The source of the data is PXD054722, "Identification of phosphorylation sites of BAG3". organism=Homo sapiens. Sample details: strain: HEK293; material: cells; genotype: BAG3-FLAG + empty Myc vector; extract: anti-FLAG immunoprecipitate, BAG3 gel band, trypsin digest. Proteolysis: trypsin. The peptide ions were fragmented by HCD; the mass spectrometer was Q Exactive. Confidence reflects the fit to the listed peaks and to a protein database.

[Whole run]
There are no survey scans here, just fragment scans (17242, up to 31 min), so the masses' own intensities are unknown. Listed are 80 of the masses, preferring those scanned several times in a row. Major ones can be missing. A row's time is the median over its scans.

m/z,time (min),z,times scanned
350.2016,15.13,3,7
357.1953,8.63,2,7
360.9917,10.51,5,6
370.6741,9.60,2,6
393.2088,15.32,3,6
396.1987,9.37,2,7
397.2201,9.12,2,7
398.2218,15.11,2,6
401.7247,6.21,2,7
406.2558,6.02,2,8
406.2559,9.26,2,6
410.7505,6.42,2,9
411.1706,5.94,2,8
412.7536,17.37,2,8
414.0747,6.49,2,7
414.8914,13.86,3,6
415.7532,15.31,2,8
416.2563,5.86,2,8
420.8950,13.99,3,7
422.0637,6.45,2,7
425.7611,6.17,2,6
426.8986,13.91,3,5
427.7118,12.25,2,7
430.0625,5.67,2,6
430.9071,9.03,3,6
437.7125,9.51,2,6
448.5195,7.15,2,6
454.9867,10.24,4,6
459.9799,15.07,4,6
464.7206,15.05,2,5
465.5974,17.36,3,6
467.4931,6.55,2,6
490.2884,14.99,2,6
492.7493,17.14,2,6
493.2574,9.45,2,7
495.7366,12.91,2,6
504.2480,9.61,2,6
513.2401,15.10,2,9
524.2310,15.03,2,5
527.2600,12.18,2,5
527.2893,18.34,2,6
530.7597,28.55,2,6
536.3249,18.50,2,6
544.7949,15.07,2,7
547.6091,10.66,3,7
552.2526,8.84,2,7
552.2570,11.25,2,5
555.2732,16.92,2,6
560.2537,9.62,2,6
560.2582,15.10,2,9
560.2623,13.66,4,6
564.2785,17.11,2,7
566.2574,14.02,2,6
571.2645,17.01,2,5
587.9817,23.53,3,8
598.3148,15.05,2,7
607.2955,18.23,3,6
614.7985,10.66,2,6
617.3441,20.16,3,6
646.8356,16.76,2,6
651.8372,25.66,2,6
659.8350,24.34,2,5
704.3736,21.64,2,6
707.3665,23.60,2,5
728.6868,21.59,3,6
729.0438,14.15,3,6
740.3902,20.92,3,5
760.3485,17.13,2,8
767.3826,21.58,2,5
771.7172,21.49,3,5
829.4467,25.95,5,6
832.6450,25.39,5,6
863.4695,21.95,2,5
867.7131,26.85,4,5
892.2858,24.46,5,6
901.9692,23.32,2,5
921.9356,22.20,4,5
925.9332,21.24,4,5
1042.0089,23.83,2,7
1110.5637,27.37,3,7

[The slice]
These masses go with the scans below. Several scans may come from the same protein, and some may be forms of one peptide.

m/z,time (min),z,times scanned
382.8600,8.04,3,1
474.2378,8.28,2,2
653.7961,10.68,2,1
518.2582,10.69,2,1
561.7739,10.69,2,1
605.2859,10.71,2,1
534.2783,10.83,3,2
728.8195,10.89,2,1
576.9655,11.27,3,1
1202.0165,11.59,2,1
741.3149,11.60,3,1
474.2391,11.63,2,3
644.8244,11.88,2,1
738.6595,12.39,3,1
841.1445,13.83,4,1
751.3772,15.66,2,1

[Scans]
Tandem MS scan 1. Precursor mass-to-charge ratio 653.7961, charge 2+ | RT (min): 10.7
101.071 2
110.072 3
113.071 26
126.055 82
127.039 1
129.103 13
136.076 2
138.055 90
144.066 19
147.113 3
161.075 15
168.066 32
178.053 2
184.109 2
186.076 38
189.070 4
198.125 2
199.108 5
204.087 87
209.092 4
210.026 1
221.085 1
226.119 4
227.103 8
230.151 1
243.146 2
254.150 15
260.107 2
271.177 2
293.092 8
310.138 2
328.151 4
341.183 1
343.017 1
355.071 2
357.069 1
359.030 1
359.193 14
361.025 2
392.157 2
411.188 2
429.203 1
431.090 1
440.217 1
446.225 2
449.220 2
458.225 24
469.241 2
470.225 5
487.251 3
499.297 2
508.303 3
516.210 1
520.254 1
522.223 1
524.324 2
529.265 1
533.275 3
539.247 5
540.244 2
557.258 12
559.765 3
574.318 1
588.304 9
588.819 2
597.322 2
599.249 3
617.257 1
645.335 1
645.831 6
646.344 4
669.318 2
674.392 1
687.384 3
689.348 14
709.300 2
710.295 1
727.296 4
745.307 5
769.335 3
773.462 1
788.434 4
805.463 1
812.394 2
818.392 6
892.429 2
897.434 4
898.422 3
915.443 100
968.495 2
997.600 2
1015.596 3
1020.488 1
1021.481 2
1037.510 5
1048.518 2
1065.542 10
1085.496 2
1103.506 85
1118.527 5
Annotation: {"147.11": "y1", "359.19": "y3", "487.25": "y4", "588.30": "y5", "689.35": "y6", "818.39": "y7", "915.44": "y8", "458.23": "y8++", "189.07": "b2", "516.21": "b5", "617.26": "b6", "129.10": "y1-H2O", "341.18": "y3-H2O", "469.24": "y4-H2O", "470.23": "y4-NH3", "897.43": "y8-H2O", "898.42": "y8-NH3", "449.22": "y8-H2O++", "599.25": "b6-H2O", "161.08": "a2", "138.06": "oxonium HexNAc fragment", "144.07": "oxonium HexNAc fragment", "168.07": "oxonium HexNAc-2H2O", "186.08": "oxonium HexNAc-H2O", "204.09": "oxonium HexNAc", "1103.51": "Y0", "198.13": "internal-QP-CO", "199.11": "internal-PE-CO", "209.09": "internal-PE-H2O", "226.12": "internal-QP", "227.10": "internal-PE", "310.14": "internal-PET-H2O", "328.15": "internal-PET", "557.26": "internal-PETTQ", "101.07": "imm Q"}
Candidate: GMPETTQPDK with O-linked sugar of composition HexNAc1 (+203.079 Da); the site is not settled
Posterior probability: 90%

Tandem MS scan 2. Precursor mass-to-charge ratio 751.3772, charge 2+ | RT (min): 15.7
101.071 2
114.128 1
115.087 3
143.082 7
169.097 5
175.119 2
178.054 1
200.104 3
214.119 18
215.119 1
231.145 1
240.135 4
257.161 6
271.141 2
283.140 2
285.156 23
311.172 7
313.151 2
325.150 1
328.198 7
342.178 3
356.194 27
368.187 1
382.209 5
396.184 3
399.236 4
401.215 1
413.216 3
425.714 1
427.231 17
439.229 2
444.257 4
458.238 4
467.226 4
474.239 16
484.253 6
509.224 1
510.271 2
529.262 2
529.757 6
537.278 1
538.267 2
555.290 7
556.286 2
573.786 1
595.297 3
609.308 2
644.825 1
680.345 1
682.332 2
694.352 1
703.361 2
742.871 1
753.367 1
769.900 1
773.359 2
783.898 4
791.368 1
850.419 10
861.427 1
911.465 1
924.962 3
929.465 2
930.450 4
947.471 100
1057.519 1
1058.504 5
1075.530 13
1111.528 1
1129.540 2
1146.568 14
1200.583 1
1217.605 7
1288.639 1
Annotation: {"175.12": "y1", "401.22": "y3", "458.24": "y4", "595.30": "y5", "682.33": "y6", "753.37": "y7", "850.42": "y8", "425.71": "y8++", "947.47": "y9", "474.24": "y9++", "1075.53": "y10", "538.27": "y10++", "1146.57": "y11", "573.79": "y11++", "1217.61": "y12", "609.31": "y12++", "1288.64": "y13", "644.83": "y13++", "680.35": "y14++", "143.08": "b2", "214.12": "b3", "285.16": "b4", "356.19": "b5", "427.23": "b6", "555.29": "b7", "929.47": "y9-H2O", "930.45": "y9-NH3", "1057.52": "y10-H2O", "1058.50": "y10-NH3", "529.26": "y10-H2O++", "529.76": "y10-NH3++", "1129.54": "y11-NH3", "1200.58": "y12-NH3", "537.28": "b7-H2O", "115.09": "a2", "257.16": "a4", "328.20": "a5", "399.24": "a6", "742.87": "p-NH3++", "169.10": "internal-PA", "200.10": "internal-AQ", "271.14": "internal-AAQ", "342.18": "internal-AAAQ", "101.07": "imm Q"}
Candidate: AAAAAAQPPASHGPER
Posterior probability: 99%

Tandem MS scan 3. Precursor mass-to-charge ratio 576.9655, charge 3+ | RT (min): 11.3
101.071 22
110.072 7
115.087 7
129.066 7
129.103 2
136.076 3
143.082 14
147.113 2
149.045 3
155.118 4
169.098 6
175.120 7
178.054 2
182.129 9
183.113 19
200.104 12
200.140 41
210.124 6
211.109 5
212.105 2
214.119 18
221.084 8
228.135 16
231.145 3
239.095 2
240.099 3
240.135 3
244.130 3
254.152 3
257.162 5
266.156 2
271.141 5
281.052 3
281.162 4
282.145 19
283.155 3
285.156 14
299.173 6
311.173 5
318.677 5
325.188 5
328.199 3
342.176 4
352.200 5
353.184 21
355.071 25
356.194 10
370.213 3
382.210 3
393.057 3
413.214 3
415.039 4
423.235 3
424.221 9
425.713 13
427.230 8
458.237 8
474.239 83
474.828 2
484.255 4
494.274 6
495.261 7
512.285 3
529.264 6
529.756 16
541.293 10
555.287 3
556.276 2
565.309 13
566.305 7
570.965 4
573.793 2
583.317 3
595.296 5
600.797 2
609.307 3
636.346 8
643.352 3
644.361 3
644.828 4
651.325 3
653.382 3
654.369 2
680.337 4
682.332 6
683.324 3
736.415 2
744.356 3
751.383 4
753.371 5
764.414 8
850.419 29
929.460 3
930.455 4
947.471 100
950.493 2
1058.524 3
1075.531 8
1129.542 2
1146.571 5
Against scan 2, the neutral mass is about 227.13 Da heavier. The peaks in common include scan 2's y9, y9++, y10, y11, y11++, y12++, y13++ and y14++. Moved by the same mass: scan 2's b2 to 370.21 (b4 here), b4 to 512.29 (b6 here), b5 to 583.32 (b7 here).
Annotation: {"175.12": "y1", "458.24": "y4", "595.30": "y5", "682.33": "y6", "753.37": "y7", "850.42": "y8", "425.71": "y8++", "947.47": "y9", "474.24": "y9++", "1075.53": "y10", "1146.57": "y11", "573.79": "y11++", "609.31": "y12++", "644.83": "y13++", "680.34": "y14++", "751.38": "y16++", "228.14": "b2", "299.17": "b3", "370.21": "b4", "512.29": "b6", "583.32": "b7", "929.46": "y9-H2O", "930.46": "y9-NH3", "529.26": "y10-H2O++", "529.76": "y10-NH3++", "1129.54": "y11-NH3", "600.80": "y12-NH3++", "210.12": "b2-H2O", "211.11": "b2-NH3", "281.16": "b3-H2O", "282.15": "b3-NH3", "352.20": "b4-H2O", "353.18": "b4-NH3", "423.24": "b5-H2O", "424.22": "b5-NH3", "494.27": "b6-H2O", "495.26": "b6-NH3", "565.31": "b7-H2O", "636.35": "b8-H2O", "764.41": "b9-H2O", "101.07": "a1", "200.14": "a2", "570.97": "p-H2O+++", "115.09": "internal-AA-CO", "143.08": "internal-AA", "169.10": "internal-PA", "200.10": "internal-AQ", "214.12": "internal-AAA", "271.14": "internal-AAQ", "285.16": "internal-AAAA", "342.18": "internal-AAAQ", "110.07": "imm H"}
Candidate: QVAAAAAAQPPASHGPER
Posterior probability: 99%

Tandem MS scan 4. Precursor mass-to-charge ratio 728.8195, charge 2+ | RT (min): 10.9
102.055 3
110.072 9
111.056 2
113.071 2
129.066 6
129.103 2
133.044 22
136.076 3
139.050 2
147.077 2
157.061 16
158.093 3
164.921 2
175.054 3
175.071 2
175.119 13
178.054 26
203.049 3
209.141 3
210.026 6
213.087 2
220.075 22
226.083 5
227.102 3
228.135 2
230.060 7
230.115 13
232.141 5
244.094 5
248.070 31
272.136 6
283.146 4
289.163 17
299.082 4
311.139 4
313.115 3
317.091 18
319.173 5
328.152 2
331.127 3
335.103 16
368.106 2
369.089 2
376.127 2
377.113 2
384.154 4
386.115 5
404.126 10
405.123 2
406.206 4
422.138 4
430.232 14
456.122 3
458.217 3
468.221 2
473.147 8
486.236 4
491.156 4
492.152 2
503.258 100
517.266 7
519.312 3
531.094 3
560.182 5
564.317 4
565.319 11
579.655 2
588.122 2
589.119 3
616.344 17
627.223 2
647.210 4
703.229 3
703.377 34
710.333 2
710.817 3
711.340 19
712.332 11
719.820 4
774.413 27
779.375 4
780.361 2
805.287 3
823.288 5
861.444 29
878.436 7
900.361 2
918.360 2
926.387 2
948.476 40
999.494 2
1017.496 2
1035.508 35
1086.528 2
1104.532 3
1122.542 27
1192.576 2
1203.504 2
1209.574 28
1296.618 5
Annotation: {"175.12": "y1", "232.14": "y2", "319.17": "y3", "406.21": "y4", "503.26": "y5", "616.34": "y6", "703.38": "y7", "774.41": "y8", "861.44": "y9", "948.48": "y10", "1035.51": "y11", "1122.54": "y12", "1209.57": "y13", "1296.62": "y14", "248.07": "b2", "335.10": "b3", "422.14": "b4", "158.09": "y1-NH3", "486.24": "y5-NH3", "1017.50": "y11-H2O", "1104.53": "y12-H2O", "230.06": "b2-H2O", "317.09": "b3-H2O", "404.13": "b4-H2O", "491.16": "b5-H2O", "823.29": "b9-H2O", "133.04": "a1", "220.08": "a2", "719.82": "p-H2O++", "147.08": "internal-SS-CO", "157.06": "internal-SS-H2O", "175.07": "internal-SS"}
Candidate: C[+57.0215]SSSSSSASLPSSGR
Posterior probability: 99%

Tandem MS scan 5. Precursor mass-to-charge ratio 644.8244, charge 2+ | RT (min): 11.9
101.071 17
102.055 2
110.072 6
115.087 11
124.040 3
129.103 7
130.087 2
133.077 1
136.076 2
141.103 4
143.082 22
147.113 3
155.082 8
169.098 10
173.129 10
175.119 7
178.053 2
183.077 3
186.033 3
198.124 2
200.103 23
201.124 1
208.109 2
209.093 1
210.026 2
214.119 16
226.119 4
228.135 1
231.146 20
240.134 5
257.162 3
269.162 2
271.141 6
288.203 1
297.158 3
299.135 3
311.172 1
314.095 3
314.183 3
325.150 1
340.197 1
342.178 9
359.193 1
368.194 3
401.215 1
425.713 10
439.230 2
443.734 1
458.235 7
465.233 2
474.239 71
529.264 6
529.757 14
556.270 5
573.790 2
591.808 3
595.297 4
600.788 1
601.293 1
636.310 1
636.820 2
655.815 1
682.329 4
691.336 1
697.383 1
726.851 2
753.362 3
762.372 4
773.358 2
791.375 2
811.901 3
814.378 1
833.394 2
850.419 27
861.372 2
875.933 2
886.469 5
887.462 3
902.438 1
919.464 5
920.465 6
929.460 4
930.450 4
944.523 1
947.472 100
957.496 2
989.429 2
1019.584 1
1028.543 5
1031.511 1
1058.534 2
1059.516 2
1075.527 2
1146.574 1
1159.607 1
Compared with scan 2, this peptide measures about 213.11 Da lighter. Shared peaks include that scan's y7, y8, y8++, y9, y9++, y10, y11 and y11++. Shifted by that mass: that scan's b7 to 342.18 (b4 here).
Annotation: {"175.12": "y1", "401.22": "y3", "458.24": "y4", "595.30": "y5", "682.33": "y6", "753.36": "y7", "850.42": "y8", "425.71": "y8++", "947.47": "y9", "474.24": "y9++", "1075.53": "y10", "1146.57": "y11", "573.79": "y11++", "143.08": "b2", "214.12": "b3", "342.18": "b4", "439.23": "b5", "833.39": "y8-NH3", "929.46": "y9-H2O", "930.45": "y9-NH3", "465.23": "y9-H2O++", "529.26": "y10-H2O++", "529.76": "y10-NH3++", "600.79": "y12-NH3++", "325.15": "b4-NH3", "115.09": "a2", "314.18": "a4", "636.31": "p-NH3++", "141.10": "internal-PA-CO", "155.08": "internal-GP", "169.10": "internal-PA", "198.12": "internal-QP-CO", "200.10": "internal-AQ", "226.12": "internal-QP", "271.14": "internal-AAQ", "297.16": "internal-AQP", "368.19": "internal-AAQP", "101.07": "imm Q", "102.06": "imm E", "110.07": "imm H", "601.29": "y12-NH3++ 13C"}
Candidate: AAAQPPASHGPER
Posterior probability: 99%

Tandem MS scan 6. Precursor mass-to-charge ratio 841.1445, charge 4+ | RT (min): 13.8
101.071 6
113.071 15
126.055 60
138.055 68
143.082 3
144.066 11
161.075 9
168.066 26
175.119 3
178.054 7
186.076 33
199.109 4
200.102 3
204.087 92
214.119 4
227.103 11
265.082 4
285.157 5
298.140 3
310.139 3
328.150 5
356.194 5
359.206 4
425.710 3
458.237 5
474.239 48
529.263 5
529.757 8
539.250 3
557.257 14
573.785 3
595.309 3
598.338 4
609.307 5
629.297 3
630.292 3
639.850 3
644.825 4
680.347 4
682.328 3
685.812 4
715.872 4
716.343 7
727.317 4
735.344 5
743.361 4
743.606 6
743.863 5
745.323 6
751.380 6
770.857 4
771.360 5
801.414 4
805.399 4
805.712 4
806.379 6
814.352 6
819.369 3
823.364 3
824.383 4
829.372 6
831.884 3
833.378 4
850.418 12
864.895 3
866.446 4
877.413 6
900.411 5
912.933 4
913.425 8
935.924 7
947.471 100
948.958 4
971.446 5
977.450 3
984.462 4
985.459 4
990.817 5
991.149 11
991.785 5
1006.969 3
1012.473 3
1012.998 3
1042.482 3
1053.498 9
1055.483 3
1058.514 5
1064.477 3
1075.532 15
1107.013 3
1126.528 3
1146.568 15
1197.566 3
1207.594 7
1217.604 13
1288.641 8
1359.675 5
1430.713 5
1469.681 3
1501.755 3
Annotation: {"175.12": "y1", "458.24": "y4", "682.33": "y6", "850.42": "y8", "425.71": "y8++", "947.47": "y9", "474.24": "y9++", "1075.53": "y10", "1146.57": "y11", "573.79": "y11++", "1217.60": "y12", "609.31": "y12++", "1288.64": "y13", "644.83": "y13++", "1359.68": "y14", "680.35": "y14++", "1430.71": "y15", "1501.76": "y16", "751.38": "y16++", "1207.59": "y24++", "805.40": "y24+++", "990.82": "y29+++", "743.36": "y29++++", "745.32": "b7", "829.37": "b15++", "864.90": "b16++", "900.41": "b17++", "935.92": "b18++", "971.45": "b19++", "1006.97": "b20++", "1042.48": "b21++", "1058.51": "y10-NH3", "529.26": "y10-H2O++", "529.76": "y10-NH3++", "727.32": "b7-H2O", "161.08": "a2", "138.06": "oxonium HexNAc fragment", "144.07": "oxonium HexNAc fragment", "168.07": "oxonium HexNAc-2H2O", "186.08": "oxonium HexNAc-H2O", "204.09": "oxonium HexNAc", "1053.50": "Y0+++", "143.08": "internal-AA", "199.11": "internal-PE-CO", "200.10": "internal-AQ", "214.12": "internal-AAA", "227.10": "internal-PE", "285.16": "internal-GQV", "310.14": "internal-PET-H2O", "328.15": "internal-PET", "356.19": "internal-GQVA", "557.26": "internal-PETTQ", "101.07": "imm Q", "743.61": "y29++++ 13C", "991.15": "y29+++ 13C"}
Candidate: GMPETTQPDKQC[+57.0215]GQVAAAAAAQPPASHGPER and O-linked sugar of composition HexNAc1 (+203.079 Da), position not fixed by the fragments
Posterior probability: 90%

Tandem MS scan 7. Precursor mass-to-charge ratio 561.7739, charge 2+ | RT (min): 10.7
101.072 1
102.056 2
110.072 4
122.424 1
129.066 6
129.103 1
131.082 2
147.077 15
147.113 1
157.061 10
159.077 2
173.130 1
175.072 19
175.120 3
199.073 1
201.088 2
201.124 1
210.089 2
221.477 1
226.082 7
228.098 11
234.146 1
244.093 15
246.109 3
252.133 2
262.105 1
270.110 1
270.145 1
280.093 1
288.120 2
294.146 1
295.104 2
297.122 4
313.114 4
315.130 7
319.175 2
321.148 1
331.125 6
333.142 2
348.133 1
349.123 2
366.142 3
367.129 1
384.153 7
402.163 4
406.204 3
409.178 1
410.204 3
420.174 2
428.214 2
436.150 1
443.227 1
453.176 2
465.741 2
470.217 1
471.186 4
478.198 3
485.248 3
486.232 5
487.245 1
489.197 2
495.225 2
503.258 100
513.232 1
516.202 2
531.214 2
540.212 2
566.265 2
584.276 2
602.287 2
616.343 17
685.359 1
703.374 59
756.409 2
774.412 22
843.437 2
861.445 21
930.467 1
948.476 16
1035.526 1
Relative to scan 4, this peptide measures about 334.09 Da lighter. Shared peaks include that scan's y3, y4, y5, y6, y7, y8, y9 and y10.
Annotation: {"175.12": "y1", "319.18": "y3", "406.20": "y4", "503.26": "y5", "616.34": "y6", "703.37": "y7", "774.41": "y8", "861.45": "y9", "948.48": "y10", "175.07": "b2", "262.11": "b3", "420.17": "b5", "485.25": "y5-H2O", "486.23": "y5-NH3", "685.36": "y7-H2O", "756.41": "y8-H2O", "843.44": "y9-H2O", "930.47": "y10-H2O", "465.74": "y10-H2O++", "157.06": "b2-H2O", "244.09": "b3-H2O", "331.13": "b4-H2O", "402.16": "b5-H2O", "489.20": "b6-H2O", "147.08": "a2", "131.08": "internal-SA-CO", "159.08": "internal-SA", "173.13": "internal-SL-CO", "201.12": "internal-SL", "228.10": "internal-SSA-H2O", "246.11": "internal-SSA", "333.14": "internal-SSSA"}
Candidate: SSSSASLPSSGR
Posterior probability: 99%

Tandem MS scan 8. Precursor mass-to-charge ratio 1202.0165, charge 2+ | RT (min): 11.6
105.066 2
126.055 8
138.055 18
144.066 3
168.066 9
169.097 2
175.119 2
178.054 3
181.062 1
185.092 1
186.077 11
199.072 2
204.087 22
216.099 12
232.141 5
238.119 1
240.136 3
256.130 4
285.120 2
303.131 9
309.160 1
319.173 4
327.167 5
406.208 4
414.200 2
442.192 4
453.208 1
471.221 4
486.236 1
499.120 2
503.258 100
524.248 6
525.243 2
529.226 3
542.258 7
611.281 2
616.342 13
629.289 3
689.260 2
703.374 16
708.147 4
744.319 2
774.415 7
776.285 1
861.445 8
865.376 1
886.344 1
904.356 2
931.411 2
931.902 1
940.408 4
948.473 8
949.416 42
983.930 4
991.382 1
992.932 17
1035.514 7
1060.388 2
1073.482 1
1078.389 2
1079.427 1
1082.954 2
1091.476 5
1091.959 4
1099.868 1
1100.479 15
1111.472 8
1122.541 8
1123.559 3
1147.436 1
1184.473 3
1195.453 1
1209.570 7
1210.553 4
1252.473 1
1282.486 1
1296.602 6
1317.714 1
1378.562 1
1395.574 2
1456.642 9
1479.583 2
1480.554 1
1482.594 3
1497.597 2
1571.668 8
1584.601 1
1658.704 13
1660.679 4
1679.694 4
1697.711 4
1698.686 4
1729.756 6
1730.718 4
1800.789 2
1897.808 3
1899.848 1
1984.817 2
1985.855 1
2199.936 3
Annotation: {"175.12": "y1", "232.14": "y2", "319.17": "y3", "406.21": "y4", "503.26": "y5", "616.34": "y6", "703.37": "y7", "774.42": "y8", "861.45": "y9", "948.47": "y10", "1035.51": "y11", "1122.54": "y12", "1209.57": "y13", "1296.60": "y14", "1456.64": "y15", "1571.67": "y16", "1658.70": "y17", "1729.76": "y18", "865.38": "y18++", "1800.79": "y19", "1897.81": "y20", "949.42": "y20++", "992.93": "y21++", "216.10": "b2", "303.13": "b3", "471.22": "b5", "542.26": "b6", "629.29": "b7", "744.32": "b8", "904.36": "b9", "991.38": "b10", "1252.47": "b13", "1497.60": "b16", "1584.60": "b17", "1697.71": "b18", "486.24": "y5-NH3", "940.41": "y20-H2O++", "983.93": "y21-H2O++", "199.07": "b2-NH3", "285.12": "b3-H2O", "453.21": "b5-H2O", "524.25": "b6-H2O", "611.28": "b7-H2O", "886.34": "b9-H2O", "1060.39": "b11-H2O", "1147.44": "b12-H2O", "1479.58": "b16-H2O", "1480.55": "b16-NH3", "1679.69": "b18-H2O", "138.06": "oxonium HexNAc fragment", "144.07": "oxonium HexNAc fragment", "168.07": "oxonium HexNAc-2H2O", "186.08": "oxonium HexNAc-H2O", "204.09": "oxonium HexNAc", "1100.48": "Y0++", "2199.94": "Y0", "169.10": "internal-PA", "185.09": "internal-SP", "238.12": "internal-SPA-H2O", "240.14": "internal-PAA", "256.13": "internal-SPA", "327.17": "internal-SPAA", "442.19": "internal-PAASD"}
Candidate: SQSPAASDC[+57.0215]SSSSSSASLPSSGR + O-linked sugar of composition HexNAc1 (+203.079 Da) (site open)
Posterior probability: 90%

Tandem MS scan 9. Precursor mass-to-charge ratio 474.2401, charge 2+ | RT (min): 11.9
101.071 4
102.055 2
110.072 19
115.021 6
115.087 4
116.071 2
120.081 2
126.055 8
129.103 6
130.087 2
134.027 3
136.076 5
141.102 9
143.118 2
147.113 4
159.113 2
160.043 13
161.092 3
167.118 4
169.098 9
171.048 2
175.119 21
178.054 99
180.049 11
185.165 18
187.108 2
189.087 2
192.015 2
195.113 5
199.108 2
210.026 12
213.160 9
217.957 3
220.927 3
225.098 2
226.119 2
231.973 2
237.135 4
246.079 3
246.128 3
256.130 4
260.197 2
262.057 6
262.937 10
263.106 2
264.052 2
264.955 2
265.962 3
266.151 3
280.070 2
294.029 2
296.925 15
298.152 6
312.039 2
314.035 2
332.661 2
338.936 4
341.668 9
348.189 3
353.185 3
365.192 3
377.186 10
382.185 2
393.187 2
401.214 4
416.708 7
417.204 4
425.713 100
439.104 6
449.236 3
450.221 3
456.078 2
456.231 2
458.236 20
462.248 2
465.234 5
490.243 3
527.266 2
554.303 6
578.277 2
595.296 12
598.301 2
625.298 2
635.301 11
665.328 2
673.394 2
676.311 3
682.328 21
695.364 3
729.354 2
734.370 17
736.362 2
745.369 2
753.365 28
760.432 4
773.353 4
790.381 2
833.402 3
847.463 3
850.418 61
Against scan 5, this peptide measures about 341.17 Da lighter. Recurring here: that scan's y1, y3, y4, y5, y6, y7, y8 and y8++.
Annotation: {"175.12": "y1", "401.21": "y3", "458.24": "y4", "595.30": "y5", "298.15": "y5++", "682.33": "y6", "341.67": "y6++", "753.37": "y7", "377.19": "y7++", "850.42": "y8", "425.71": "y8++", "195.11": "b2", "266.15": "b3", "353.19": "b4", "490.24": "b5", "773.35": "b8", "332.66": "y6-H2O++", "416.71": "y8-H2O++", "417.20": "y8-NH3++", "167.12": "a2", "462.25": "a5", "745.37": "a8", "465.23": "p-H2O++", "141.10": "internal-PA-CO", "169.10": "internal-PA", "225.10": "internal-SH", "256.13": "internal-PAS", "393.19": "internal-PASH", "102.06": "imm E", "110.07": "imm H"}
Candidate: PPASHGPER
Posterior probability: 99%

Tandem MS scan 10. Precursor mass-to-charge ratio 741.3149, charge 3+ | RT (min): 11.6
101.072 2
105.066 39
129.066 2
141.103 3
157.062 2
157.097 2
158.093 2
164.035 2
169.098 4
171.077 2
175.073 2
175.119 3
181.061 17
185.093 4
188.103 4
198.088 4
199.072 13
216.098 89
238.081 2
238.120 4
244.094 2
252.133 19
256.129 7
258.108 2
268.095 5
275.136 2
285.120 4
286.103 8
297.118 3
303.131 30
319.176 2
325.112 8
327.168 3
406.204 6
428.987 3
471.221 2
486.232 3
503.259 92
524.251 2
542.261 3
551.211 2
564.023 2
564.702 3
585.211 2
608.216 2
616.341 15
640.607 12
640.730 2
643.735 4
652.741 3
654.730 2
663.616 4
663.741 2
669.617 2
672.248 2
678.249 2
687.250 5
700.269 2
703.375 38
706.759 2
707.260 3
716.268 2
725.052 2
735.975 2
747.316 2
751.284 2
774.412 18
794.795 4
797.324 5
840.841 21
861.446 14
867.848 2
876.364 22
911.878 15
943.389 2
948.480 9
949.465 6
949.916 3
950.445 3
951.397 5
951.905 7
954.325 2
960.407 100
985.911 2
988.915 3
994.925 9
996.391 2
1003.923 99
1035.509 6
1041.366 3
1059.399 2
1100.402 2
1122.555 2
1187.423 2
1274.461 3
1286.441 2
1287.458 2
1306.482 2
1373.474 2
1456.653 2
Compared with scan 4, this peptide measures about 765.30 Da heavier. The peaks in common include scan 4's y4, y5, y6, y7, y8, y9, y10 and y11. Moved by the same mass: scan 4's b3 to 1100.40 (b11 here), b4 to 1187.42 (b12 here).
Annotation: {"175.12": "y1", "319.18": "y3", "406.20": "y4", "503.26": "y5", "252.13": "y5++", "616.34": "y6", "703.38": "y7", "774.41": "y8", "861.45": "y9", "948.48": "y10", "1035.51": "y11", "797.32": "y16++", "840.84": "y17++", "876.36": "y18++", "911.88": "y19++", "960.41": "y20++", "640.61": "y20+++", "1003.92": "y21++", "669.62": "y21+++", "216.10": "b2", "303.13": "b3", "471.22": "b5", "542.26": "b6", "1100.40": "b11", "1187.42": "b12", "1274.46": "b13", "158.09": "y1-NH3", "486.23": "y5-NH3", "867.85": "y18-NH3++", "951.40": "y20-H2O++", "994.93": "y21-H2O++", "198.09": "b2-H2O", "199.07": "b2-NH3", "285.12": "b3-H2O", "286.10": "b3-NH3", "524.25": "b6-H2O", "188.10": "a2", "275.14": "a3", "141.10": "internal-PA-CO", "157.06": "internal-SS-H2O", "157.10": "internal-SP-CO", "169.10": "internal-PA", "175.07": "internal-SS", "185.09": "internal-SP", "238.12": "internal-SPA-H2O", "256.13": "internal-SPA", "327.17": "internal-SPAA", "101.07": "imm Q", "951.91": "y20-H2O++ 13C"}
Candidate: SQSPAASDC[+57.0215]SSSSSSASLPSSGR and a sodium ion in place of a proton (+21.982 Da), position not fixed by the fragments
Posterior probability: 90%

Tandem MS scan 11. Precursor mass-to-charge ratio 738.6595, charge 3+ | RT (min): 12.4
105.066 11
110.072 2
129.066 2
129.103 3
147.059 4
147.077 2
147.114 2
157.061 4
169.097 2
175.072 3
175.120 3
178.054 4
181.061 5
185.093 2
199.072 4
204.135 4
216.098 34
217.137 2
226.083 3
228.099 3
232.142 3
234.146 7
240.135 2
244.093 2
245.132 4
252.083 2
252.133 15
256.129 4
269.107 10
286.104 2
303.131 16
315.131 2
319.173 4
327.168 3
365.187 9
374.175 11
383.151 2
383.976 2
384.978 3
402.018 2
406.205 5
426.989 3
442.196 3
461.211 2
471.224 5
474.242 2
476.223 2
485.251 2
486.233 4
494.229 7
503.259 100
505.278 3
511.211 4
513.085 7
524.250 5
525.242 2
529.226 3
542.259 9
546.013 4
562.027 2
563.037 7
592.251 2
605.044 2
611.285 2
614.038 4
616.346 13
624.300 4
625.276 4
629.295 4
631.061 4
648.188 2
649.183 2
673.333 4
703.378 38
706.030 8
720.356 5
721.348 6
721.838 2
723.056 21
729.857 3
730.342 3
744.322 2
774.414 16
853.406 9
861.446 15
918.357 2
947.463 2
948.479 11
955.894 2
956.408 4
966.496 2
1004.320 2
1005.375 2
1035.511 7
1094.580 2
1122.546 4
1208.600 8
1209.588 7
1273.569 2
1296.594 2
Compared with scan 10, this peptide measures about 7.97 Da lighter. Shared peaks include that scan's y5, y5++, y6, y7, y8, y9, y10 and y11.
Annotation: {"175.12": "y1", "232.14": "y2", "319.17": "y3", "406.21": "y4", "503.26": "y5", "252.13": "y5++", "616.35": "y6", "703.38": "y7", "774.41": "y8", "861.45": "y9", "948.48": "y10", "1035.51": "y11", "1122.55": "y12", "1209.59": "y13", "1296.59": "y14", "216.10": "b2", "303.13": "b3", "471.22": "b5", "542.26": "b6", "629.30": "b7", "744.32": "b8", "918.36": "b9", "485.25": "y5-H2O", "486.23": "y5-NH3", "199.07": "b2-NH3", "286.10": "b3-NH3", "524.25": "b6-H2O", "611.29": "b7-H2O", "147.08": "internal-SS-CO", "157.06": "internal-SS-H2O", "169.10": "internal-PA", "175.07": "internal-SS", "185.09": "internal-SP", "240.14": "internal-PAA", "256.13": "internal-SPA", "327.17": "internal-SPAA", "442.20": "internal-PAASD"}
Candidate: SQSPAASDC[+71.0371]SSSSSSASLPSSGR
Posterior probability: 90%

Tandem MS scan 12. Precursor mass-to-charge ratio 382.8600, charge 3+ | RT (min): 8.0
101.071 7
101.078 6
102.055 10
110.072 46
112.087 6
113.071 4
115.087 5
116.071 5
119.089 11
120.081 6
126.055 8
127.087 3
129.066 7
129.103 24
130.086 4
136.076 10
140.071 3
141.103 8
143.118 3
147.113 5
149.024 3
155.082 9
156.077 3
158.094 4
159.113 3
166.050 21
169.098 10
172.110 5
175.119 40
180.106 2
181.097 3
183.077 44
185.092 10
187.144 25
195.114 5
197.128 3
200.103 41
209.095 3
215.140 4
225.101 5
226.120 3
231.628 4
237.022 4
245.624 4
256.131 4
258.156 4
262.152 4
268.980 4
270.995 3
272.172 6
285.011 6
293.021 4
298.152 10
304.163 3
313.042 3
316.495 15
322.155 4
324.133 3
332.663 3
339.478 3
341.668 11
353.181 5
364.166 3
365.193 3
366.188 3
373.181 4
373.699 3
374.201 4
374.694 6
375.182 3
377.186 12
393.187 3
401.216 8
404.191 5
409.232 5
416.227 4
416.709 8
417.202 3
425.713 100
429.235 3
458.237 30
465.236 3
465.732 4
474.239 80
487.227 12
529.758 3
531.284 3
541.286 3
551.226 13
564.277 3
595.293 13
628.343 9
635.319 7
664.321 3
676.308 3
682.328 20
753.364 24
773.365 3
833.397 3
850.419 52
Relative to scan 5, this peptide measures about 142.08 Da lighter. Recurring here: scan 5's y3, y4, y5, y6, y7, y8, y8++ and y9++. Shifted by that mass: that scan's b4 to 200.10 (b2 here).
Annotation: {"175.12": "y1", "304.16": "y2", "401.22": "y3", "458.24": "y4", "595.29": "y5", "298.15": "y5++", "682.33": "y6", "341.67": "y6++", "753.36": "y7", "377.19": "y7++", "850.42": "y8", "425.71": "y8++", "474.24": "y9++", "316.50": "y9+++", "200.10": "b2", "158.09": "y1-NH3", "664.32": "y6-H2O", "332.66": "y6-H2O++", "833.40": "y8-NH3", "416.71": "y8-H2O++", "417.20": "y8-NH3++", "529.76": "y10-NH3++", "183.08": "b2-NH3", "172.11": "a2", "127.09": "internal-GP-CO", "141.10": "internal-PA-CO", "155.08": "internal-GP", "169.10": "internal-PA", "195.11": "internal-PP", "225.10": "internal-SH", "226.12": "internal-QP", "256.13": "internal-PAS", "353.18": "internal-PPAS", "393.19": "internal-PASH", "101.07": "imm Q", "102.06": "imm E", "110.07": "imm H", "112.09": "imm R-NH3"}
Candidate: AQPPASHGPER
Posterior probability: 99%

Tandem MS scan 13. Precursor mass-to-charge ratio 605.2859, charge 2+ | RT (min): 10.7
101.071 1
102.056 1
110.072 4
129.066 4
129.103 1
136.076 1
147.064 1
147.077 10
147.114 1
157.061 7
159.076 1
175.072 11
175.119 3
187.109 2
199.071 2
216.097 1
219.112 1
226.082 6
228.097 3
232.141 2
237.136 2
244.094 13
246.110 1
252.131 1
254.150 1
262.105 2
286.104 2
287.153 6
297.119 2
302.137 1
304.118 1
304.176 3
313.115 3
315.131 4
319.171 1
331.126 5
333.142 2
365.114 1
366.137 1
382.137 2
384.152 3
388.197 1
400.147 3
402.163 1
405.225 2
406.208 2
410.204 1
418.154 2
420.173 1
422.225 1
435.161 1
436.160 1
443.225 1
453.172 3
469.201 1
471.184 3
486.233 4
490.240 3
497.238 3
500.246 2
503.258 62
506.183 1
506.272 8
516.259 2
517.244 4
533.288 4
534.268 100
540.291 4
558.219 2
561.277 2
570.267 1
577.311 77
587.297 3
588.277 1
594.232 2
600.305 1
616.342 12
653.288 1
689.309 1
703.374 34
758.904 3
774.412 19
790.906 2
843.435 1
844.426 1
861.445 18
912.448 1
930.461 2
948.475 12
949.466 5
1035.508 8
Relative to scan 7, the neutral mass is about 87.02 Da heavier. Shared peaks include that scan's y3, y4, y5, y6, y7, y8, y9 and y10.
Annotation: {"175.12": "y1", "232.14": "y2", "319.17": "y3", "406.21": "y4", "503.26": "y5", "616.34": "y6", "703.37": "y7", "774.41": "y8", "861.45": "y9", "948.48": "y10", "1035.51": "y11", "175.07": "b2", "262.11": "b3", "594.23": "b7", "388.20": "y4-H2O", "486.23": "y5-NH3", "843.44": "y9-H2O", "422.23": "y9-H2O++", "930.46": "y10-H2O", "157.06": "b2-H2O", "244.09": "b3-H2O", "331.13": "b4-H2O", "418.15": "b5-H2O", "689.31": "b8-H2O", "147.08": "a2", "159.08": "internal-SA", "228.10": "internal-SSA-H2O", "246.11": "internal-SSA", "333.14": "internal-SSSA"}
Candidate: SSSSSASLPSSGR
Posterior probability: 90%

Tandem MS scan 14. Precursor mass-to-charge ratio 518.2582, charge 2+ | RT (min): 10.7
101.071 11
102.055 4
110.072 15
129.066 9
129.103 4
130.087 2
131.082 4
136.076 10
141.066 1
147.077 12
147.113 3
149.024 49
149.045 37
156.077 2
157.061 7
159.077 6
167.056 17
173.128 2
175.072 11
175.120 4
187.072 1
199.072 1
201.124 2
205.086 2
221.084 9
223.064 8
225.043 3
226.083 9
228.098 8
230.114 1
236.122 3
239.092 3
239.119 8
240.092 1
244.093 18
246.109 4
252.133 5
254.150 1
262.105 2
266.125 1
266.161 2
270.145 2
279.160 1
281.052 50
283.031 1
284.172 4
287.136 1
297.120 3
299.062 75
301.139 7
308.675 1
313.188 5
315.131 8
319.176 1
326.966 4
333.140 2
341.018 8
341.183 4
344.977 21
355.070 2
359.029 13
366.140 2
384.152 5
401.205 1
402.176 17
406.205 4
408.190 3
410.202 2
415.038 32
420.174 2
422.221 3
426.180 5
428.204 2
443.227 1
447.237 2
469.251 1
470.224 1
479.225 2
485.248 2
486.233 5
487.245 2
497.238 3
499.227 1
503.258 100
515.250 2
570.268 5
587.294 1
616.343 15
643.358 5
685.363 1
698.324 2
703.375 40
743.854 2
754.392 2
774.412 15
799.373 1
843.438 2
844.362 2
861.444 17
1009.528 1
Relative to scan 7, the neutral mass is about 87.03 Da lighter. Recurring here: that scan's y1, y3, y4, y5, y6, y7, y8 and y9. Shifted by that mass: that scan's b5 to 333.14 (b4 here).
Annotation: {"175.12": "y1", "319.18": "y3", "406.21": "y4", "503.26": "y5", "252.13": "y5++", "616.34": "y6", "308.68": "y6++", "703.38": "y7", "774.41": "y8", "861.44": "y9", "175.07": "b2", "262.11": "b3", "333.14": "b4", "420.17": "b5", "485.25": "y5-H2O", "486.23": "y5-NH3", "685.36": "y7-H2O", "843.44": "y9-H2O", "422.22": "y9-H2O++", "157.06": "b2-H2O", "244.09": "b3-H2O", "315.13": "b4-H2O", "515.25": "b6-H2O", "147.08": "a2", "228.10": "internal-SSA-H2O", "246.11": "internal-SSA"}
Candidate: SSSASLPSSGR
Posterior probability: 99%

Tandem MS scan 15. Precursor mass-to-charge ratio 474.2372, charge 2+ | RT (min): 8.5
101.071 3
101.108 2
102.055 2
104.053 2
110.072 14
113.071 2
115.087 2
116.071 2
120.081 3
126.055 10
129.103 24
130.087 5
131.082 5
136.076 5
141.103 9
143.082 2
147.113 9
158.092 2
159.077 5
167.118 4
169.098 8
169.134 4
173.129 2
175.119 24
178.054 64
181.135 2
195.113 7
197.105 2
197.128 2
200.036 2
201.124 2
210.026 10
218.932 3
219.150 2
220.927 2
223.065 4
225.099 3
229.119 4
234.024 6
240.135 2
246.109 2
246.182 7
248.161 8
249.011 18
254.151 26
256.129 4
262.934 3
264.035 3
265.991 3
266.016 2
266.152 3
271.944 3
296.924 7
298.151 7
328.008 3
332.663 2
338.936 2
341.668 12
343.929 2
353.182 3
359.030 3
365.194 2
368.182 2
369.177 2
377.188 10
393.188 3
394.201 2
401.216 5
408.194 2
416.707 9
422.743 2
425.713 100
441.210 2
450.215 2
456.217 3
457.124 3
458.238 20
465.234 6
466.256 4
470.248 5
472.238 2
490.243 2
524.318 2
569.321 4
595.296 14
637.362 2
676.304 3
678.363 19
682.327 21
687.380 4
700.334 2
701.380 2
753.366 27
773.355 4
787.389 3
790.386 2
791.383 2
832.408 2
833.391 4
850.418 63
Same precursor as scan 9, but 3 min earlier. Shared peaks include scan 9's y5, y5++, y6, y6++, y7, y7++, y8 and y8++.
Annotation: {"175.12": "y1", "401.22": "y3", "458.24": "y4", "595.30": "y5", "298.15": "y5++", "682.33": "y6", "341.67": "y6++", "753.37": "y7", "377.19": "y7++", "850.42": "y8", "425.71": "y8++", "195.11": "b2", "266.15": "b3", "353.18": "b4", "490.24": "b5", "773.36": "b8", "158.09": "y1-NH3", "441.21": "y4-NH3", "332.66": "y6-H2O++", "368.18": "y7-H2O++", "832.41": "y8-H2O", "833.39": "y8-NH3", "416.71": "y8-H2O++", "472.24": "b5-H2O", "167.12": "a2", "465.23": "p-H2O++", "131.08": "internal-AS-CO", "141.10": "internal-PA-CO", "159.08": "internal-AS", "169.10": "internal-PA", "197.11": "internal-SH-CO", "225.10": "internal-SH", "256.13": "internal-PAS", "393.19": "internal-PASH", "102.06": "imm E", "110.07": "imm H"}
Candidate: PPASHGPER
Posterior probability: 99%

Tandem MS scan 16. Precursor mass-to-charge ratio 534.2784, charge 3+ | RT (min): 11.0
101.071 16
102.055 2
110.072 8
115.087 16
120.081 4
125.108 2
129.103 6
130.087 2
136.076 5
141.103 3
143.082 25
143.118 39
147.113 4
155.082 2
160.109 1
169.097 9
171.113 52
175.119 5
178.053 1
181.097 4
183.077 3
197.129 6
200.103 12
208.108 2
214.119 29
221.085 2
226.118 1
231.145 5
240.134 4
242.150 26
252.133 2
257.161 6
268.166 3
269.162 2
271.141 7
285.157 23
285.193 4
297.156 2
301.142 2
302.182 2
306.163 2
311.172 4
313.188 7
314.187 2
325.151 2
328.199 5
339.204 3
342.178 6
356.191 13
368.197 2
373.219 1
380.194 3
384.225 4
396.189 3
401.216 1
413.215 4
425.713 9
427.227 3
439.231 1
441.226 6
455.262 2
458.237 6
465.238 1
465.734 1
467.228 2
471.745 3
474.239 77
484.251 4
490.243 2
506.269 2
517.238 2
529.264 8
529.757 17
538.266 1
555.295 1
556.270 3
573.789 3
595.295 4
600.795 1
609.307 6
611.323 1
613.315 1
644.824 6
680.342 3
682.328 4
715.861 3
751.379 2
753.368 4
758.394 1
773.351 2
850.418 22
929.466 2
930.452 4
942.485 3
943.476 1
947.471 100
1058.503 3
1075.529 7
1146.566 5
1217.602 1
Compared with scan 2, the neutral mass is about 99.07 Da heavier. Recurring here: scan 2's y10, y10++, y11, y11++, y12, y12++, y13++ and y14++. Shifted by that mass: that scan's b2 to 242.15 (b3 here), b3 to 313.19 (b4 here), b4 to 384.23 (b5 here), b5 to 455.26 (b6 here).
Annotation: {"175.12": "y1", "401.22": "y3", "458.24": "y4", "595.30": "y5", "682.33": "y6", "753.37": "y7", "850.42": "y8", "425.71": "y8++", "947.47": "y9", "474.24": "y9++", "1075.53": "y10", "538.27": "y10++", "1146.57": "y11", "573.79": "y11++", "1217.60": "y12", "609.31": "y12++", "644.82": "y13++", "680.34": "y14++", "715.86": "y15++", "751.38": "y16++", "171.11": "b2", "242.15": "b3", "313.19": "b4", "384.23": "b5", "455.26": "b6", "929.47": "y9-H2O", "930.45": "y9-NH3", "465.24": "y9-H2O++", "1058.50": "y10-NH3", "529.26": "y10-H2O++", "529.76": "y10-NH3++", "600.80": "y12-NH3++", "143.12": "a2", "285.19": "a4", "115.09": "internal-AA-CO", "141.10": "internal-PA-CO", "143.08": "internal-AA", "155.08": "internal-GP", "169.10": "internal-PA", "200.10": "internal-AQ", "214.12": "internal-AAA", "226.12": "internal-QP", "271.14": "internal-AAQ", "285.16": "internal-AAAA", "297.16": "internal-AQP", "342.18": "internal-AAAQ", "490.24": "internal-PPASH", "101.07": "imm Q", "102.06": "imm E", "110.07": "imm H"}
Candidate: VAAAAAAQPPASHGPER
Posterior probability: 99%

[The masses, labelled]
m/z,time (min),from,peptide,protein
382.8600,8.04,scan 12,AQPPASHGPER,BAG3
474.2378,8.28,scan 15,PPASHGPER,BAG3
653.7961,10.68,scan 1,"GMPETTQPDK and O-linked sugar of composition HexNAc1 (+203.079 Da), position not fixed by the fragments",BAG3
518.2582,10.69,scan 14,SSSASLPSSGR,BAG3
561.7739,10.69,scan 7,SSSSASLPSSGR,BAG3
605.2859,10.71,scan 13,SSSSSASLPSSGR,BAG3
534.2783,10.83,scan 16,VAAAAAAQPPASHGPER,BAG3
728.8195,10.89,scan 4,C[+57.0215]SSSSSSASLPSSGR,BAG3
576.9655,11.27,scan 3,QVAAAAAAQPPASHGPER,BAG3
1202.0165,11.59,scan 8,SQSPAASDC[+57.0215]SSSSSSASLPSSGR with O-linked sugar of composition HexNAc1 (+203.079 Da); the site is not settled,BAG3
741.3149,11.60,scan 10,SQSPAASDC[+57.0215]SSSSSSASLPSSGR with a sodium ion in place of a proton (+21.982 Da) (unlocalised),BAG3
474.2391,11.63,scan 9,PPASHGPER,BAG3
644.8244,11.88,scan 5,AAAQPPASHGPER,BAG3
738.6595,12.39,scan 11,SQSPAASDC[+71.0371]SSSSSSASLPSSGR,BAG3
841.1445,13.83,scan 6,GMPETTQPDKQC[+57.0215]GQVAAAAAAQPPASHGPER + O-linked sugar of composition HexNAc1 (+203.079 Da) (site open),BAG3
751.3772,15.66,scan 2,AAAAAAQPPASHGPER,BAG3

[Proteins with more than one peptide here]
- Scans 1, 2, 3, 4, 5, 6, 7, 8, 9, 10, 11, 12, 13, 14, 15 and 16: 13 peptides of BAG family molecular chaperone regulator 3 (BAG3, O95817). These scans cover residues 140-193 of its 575 residues.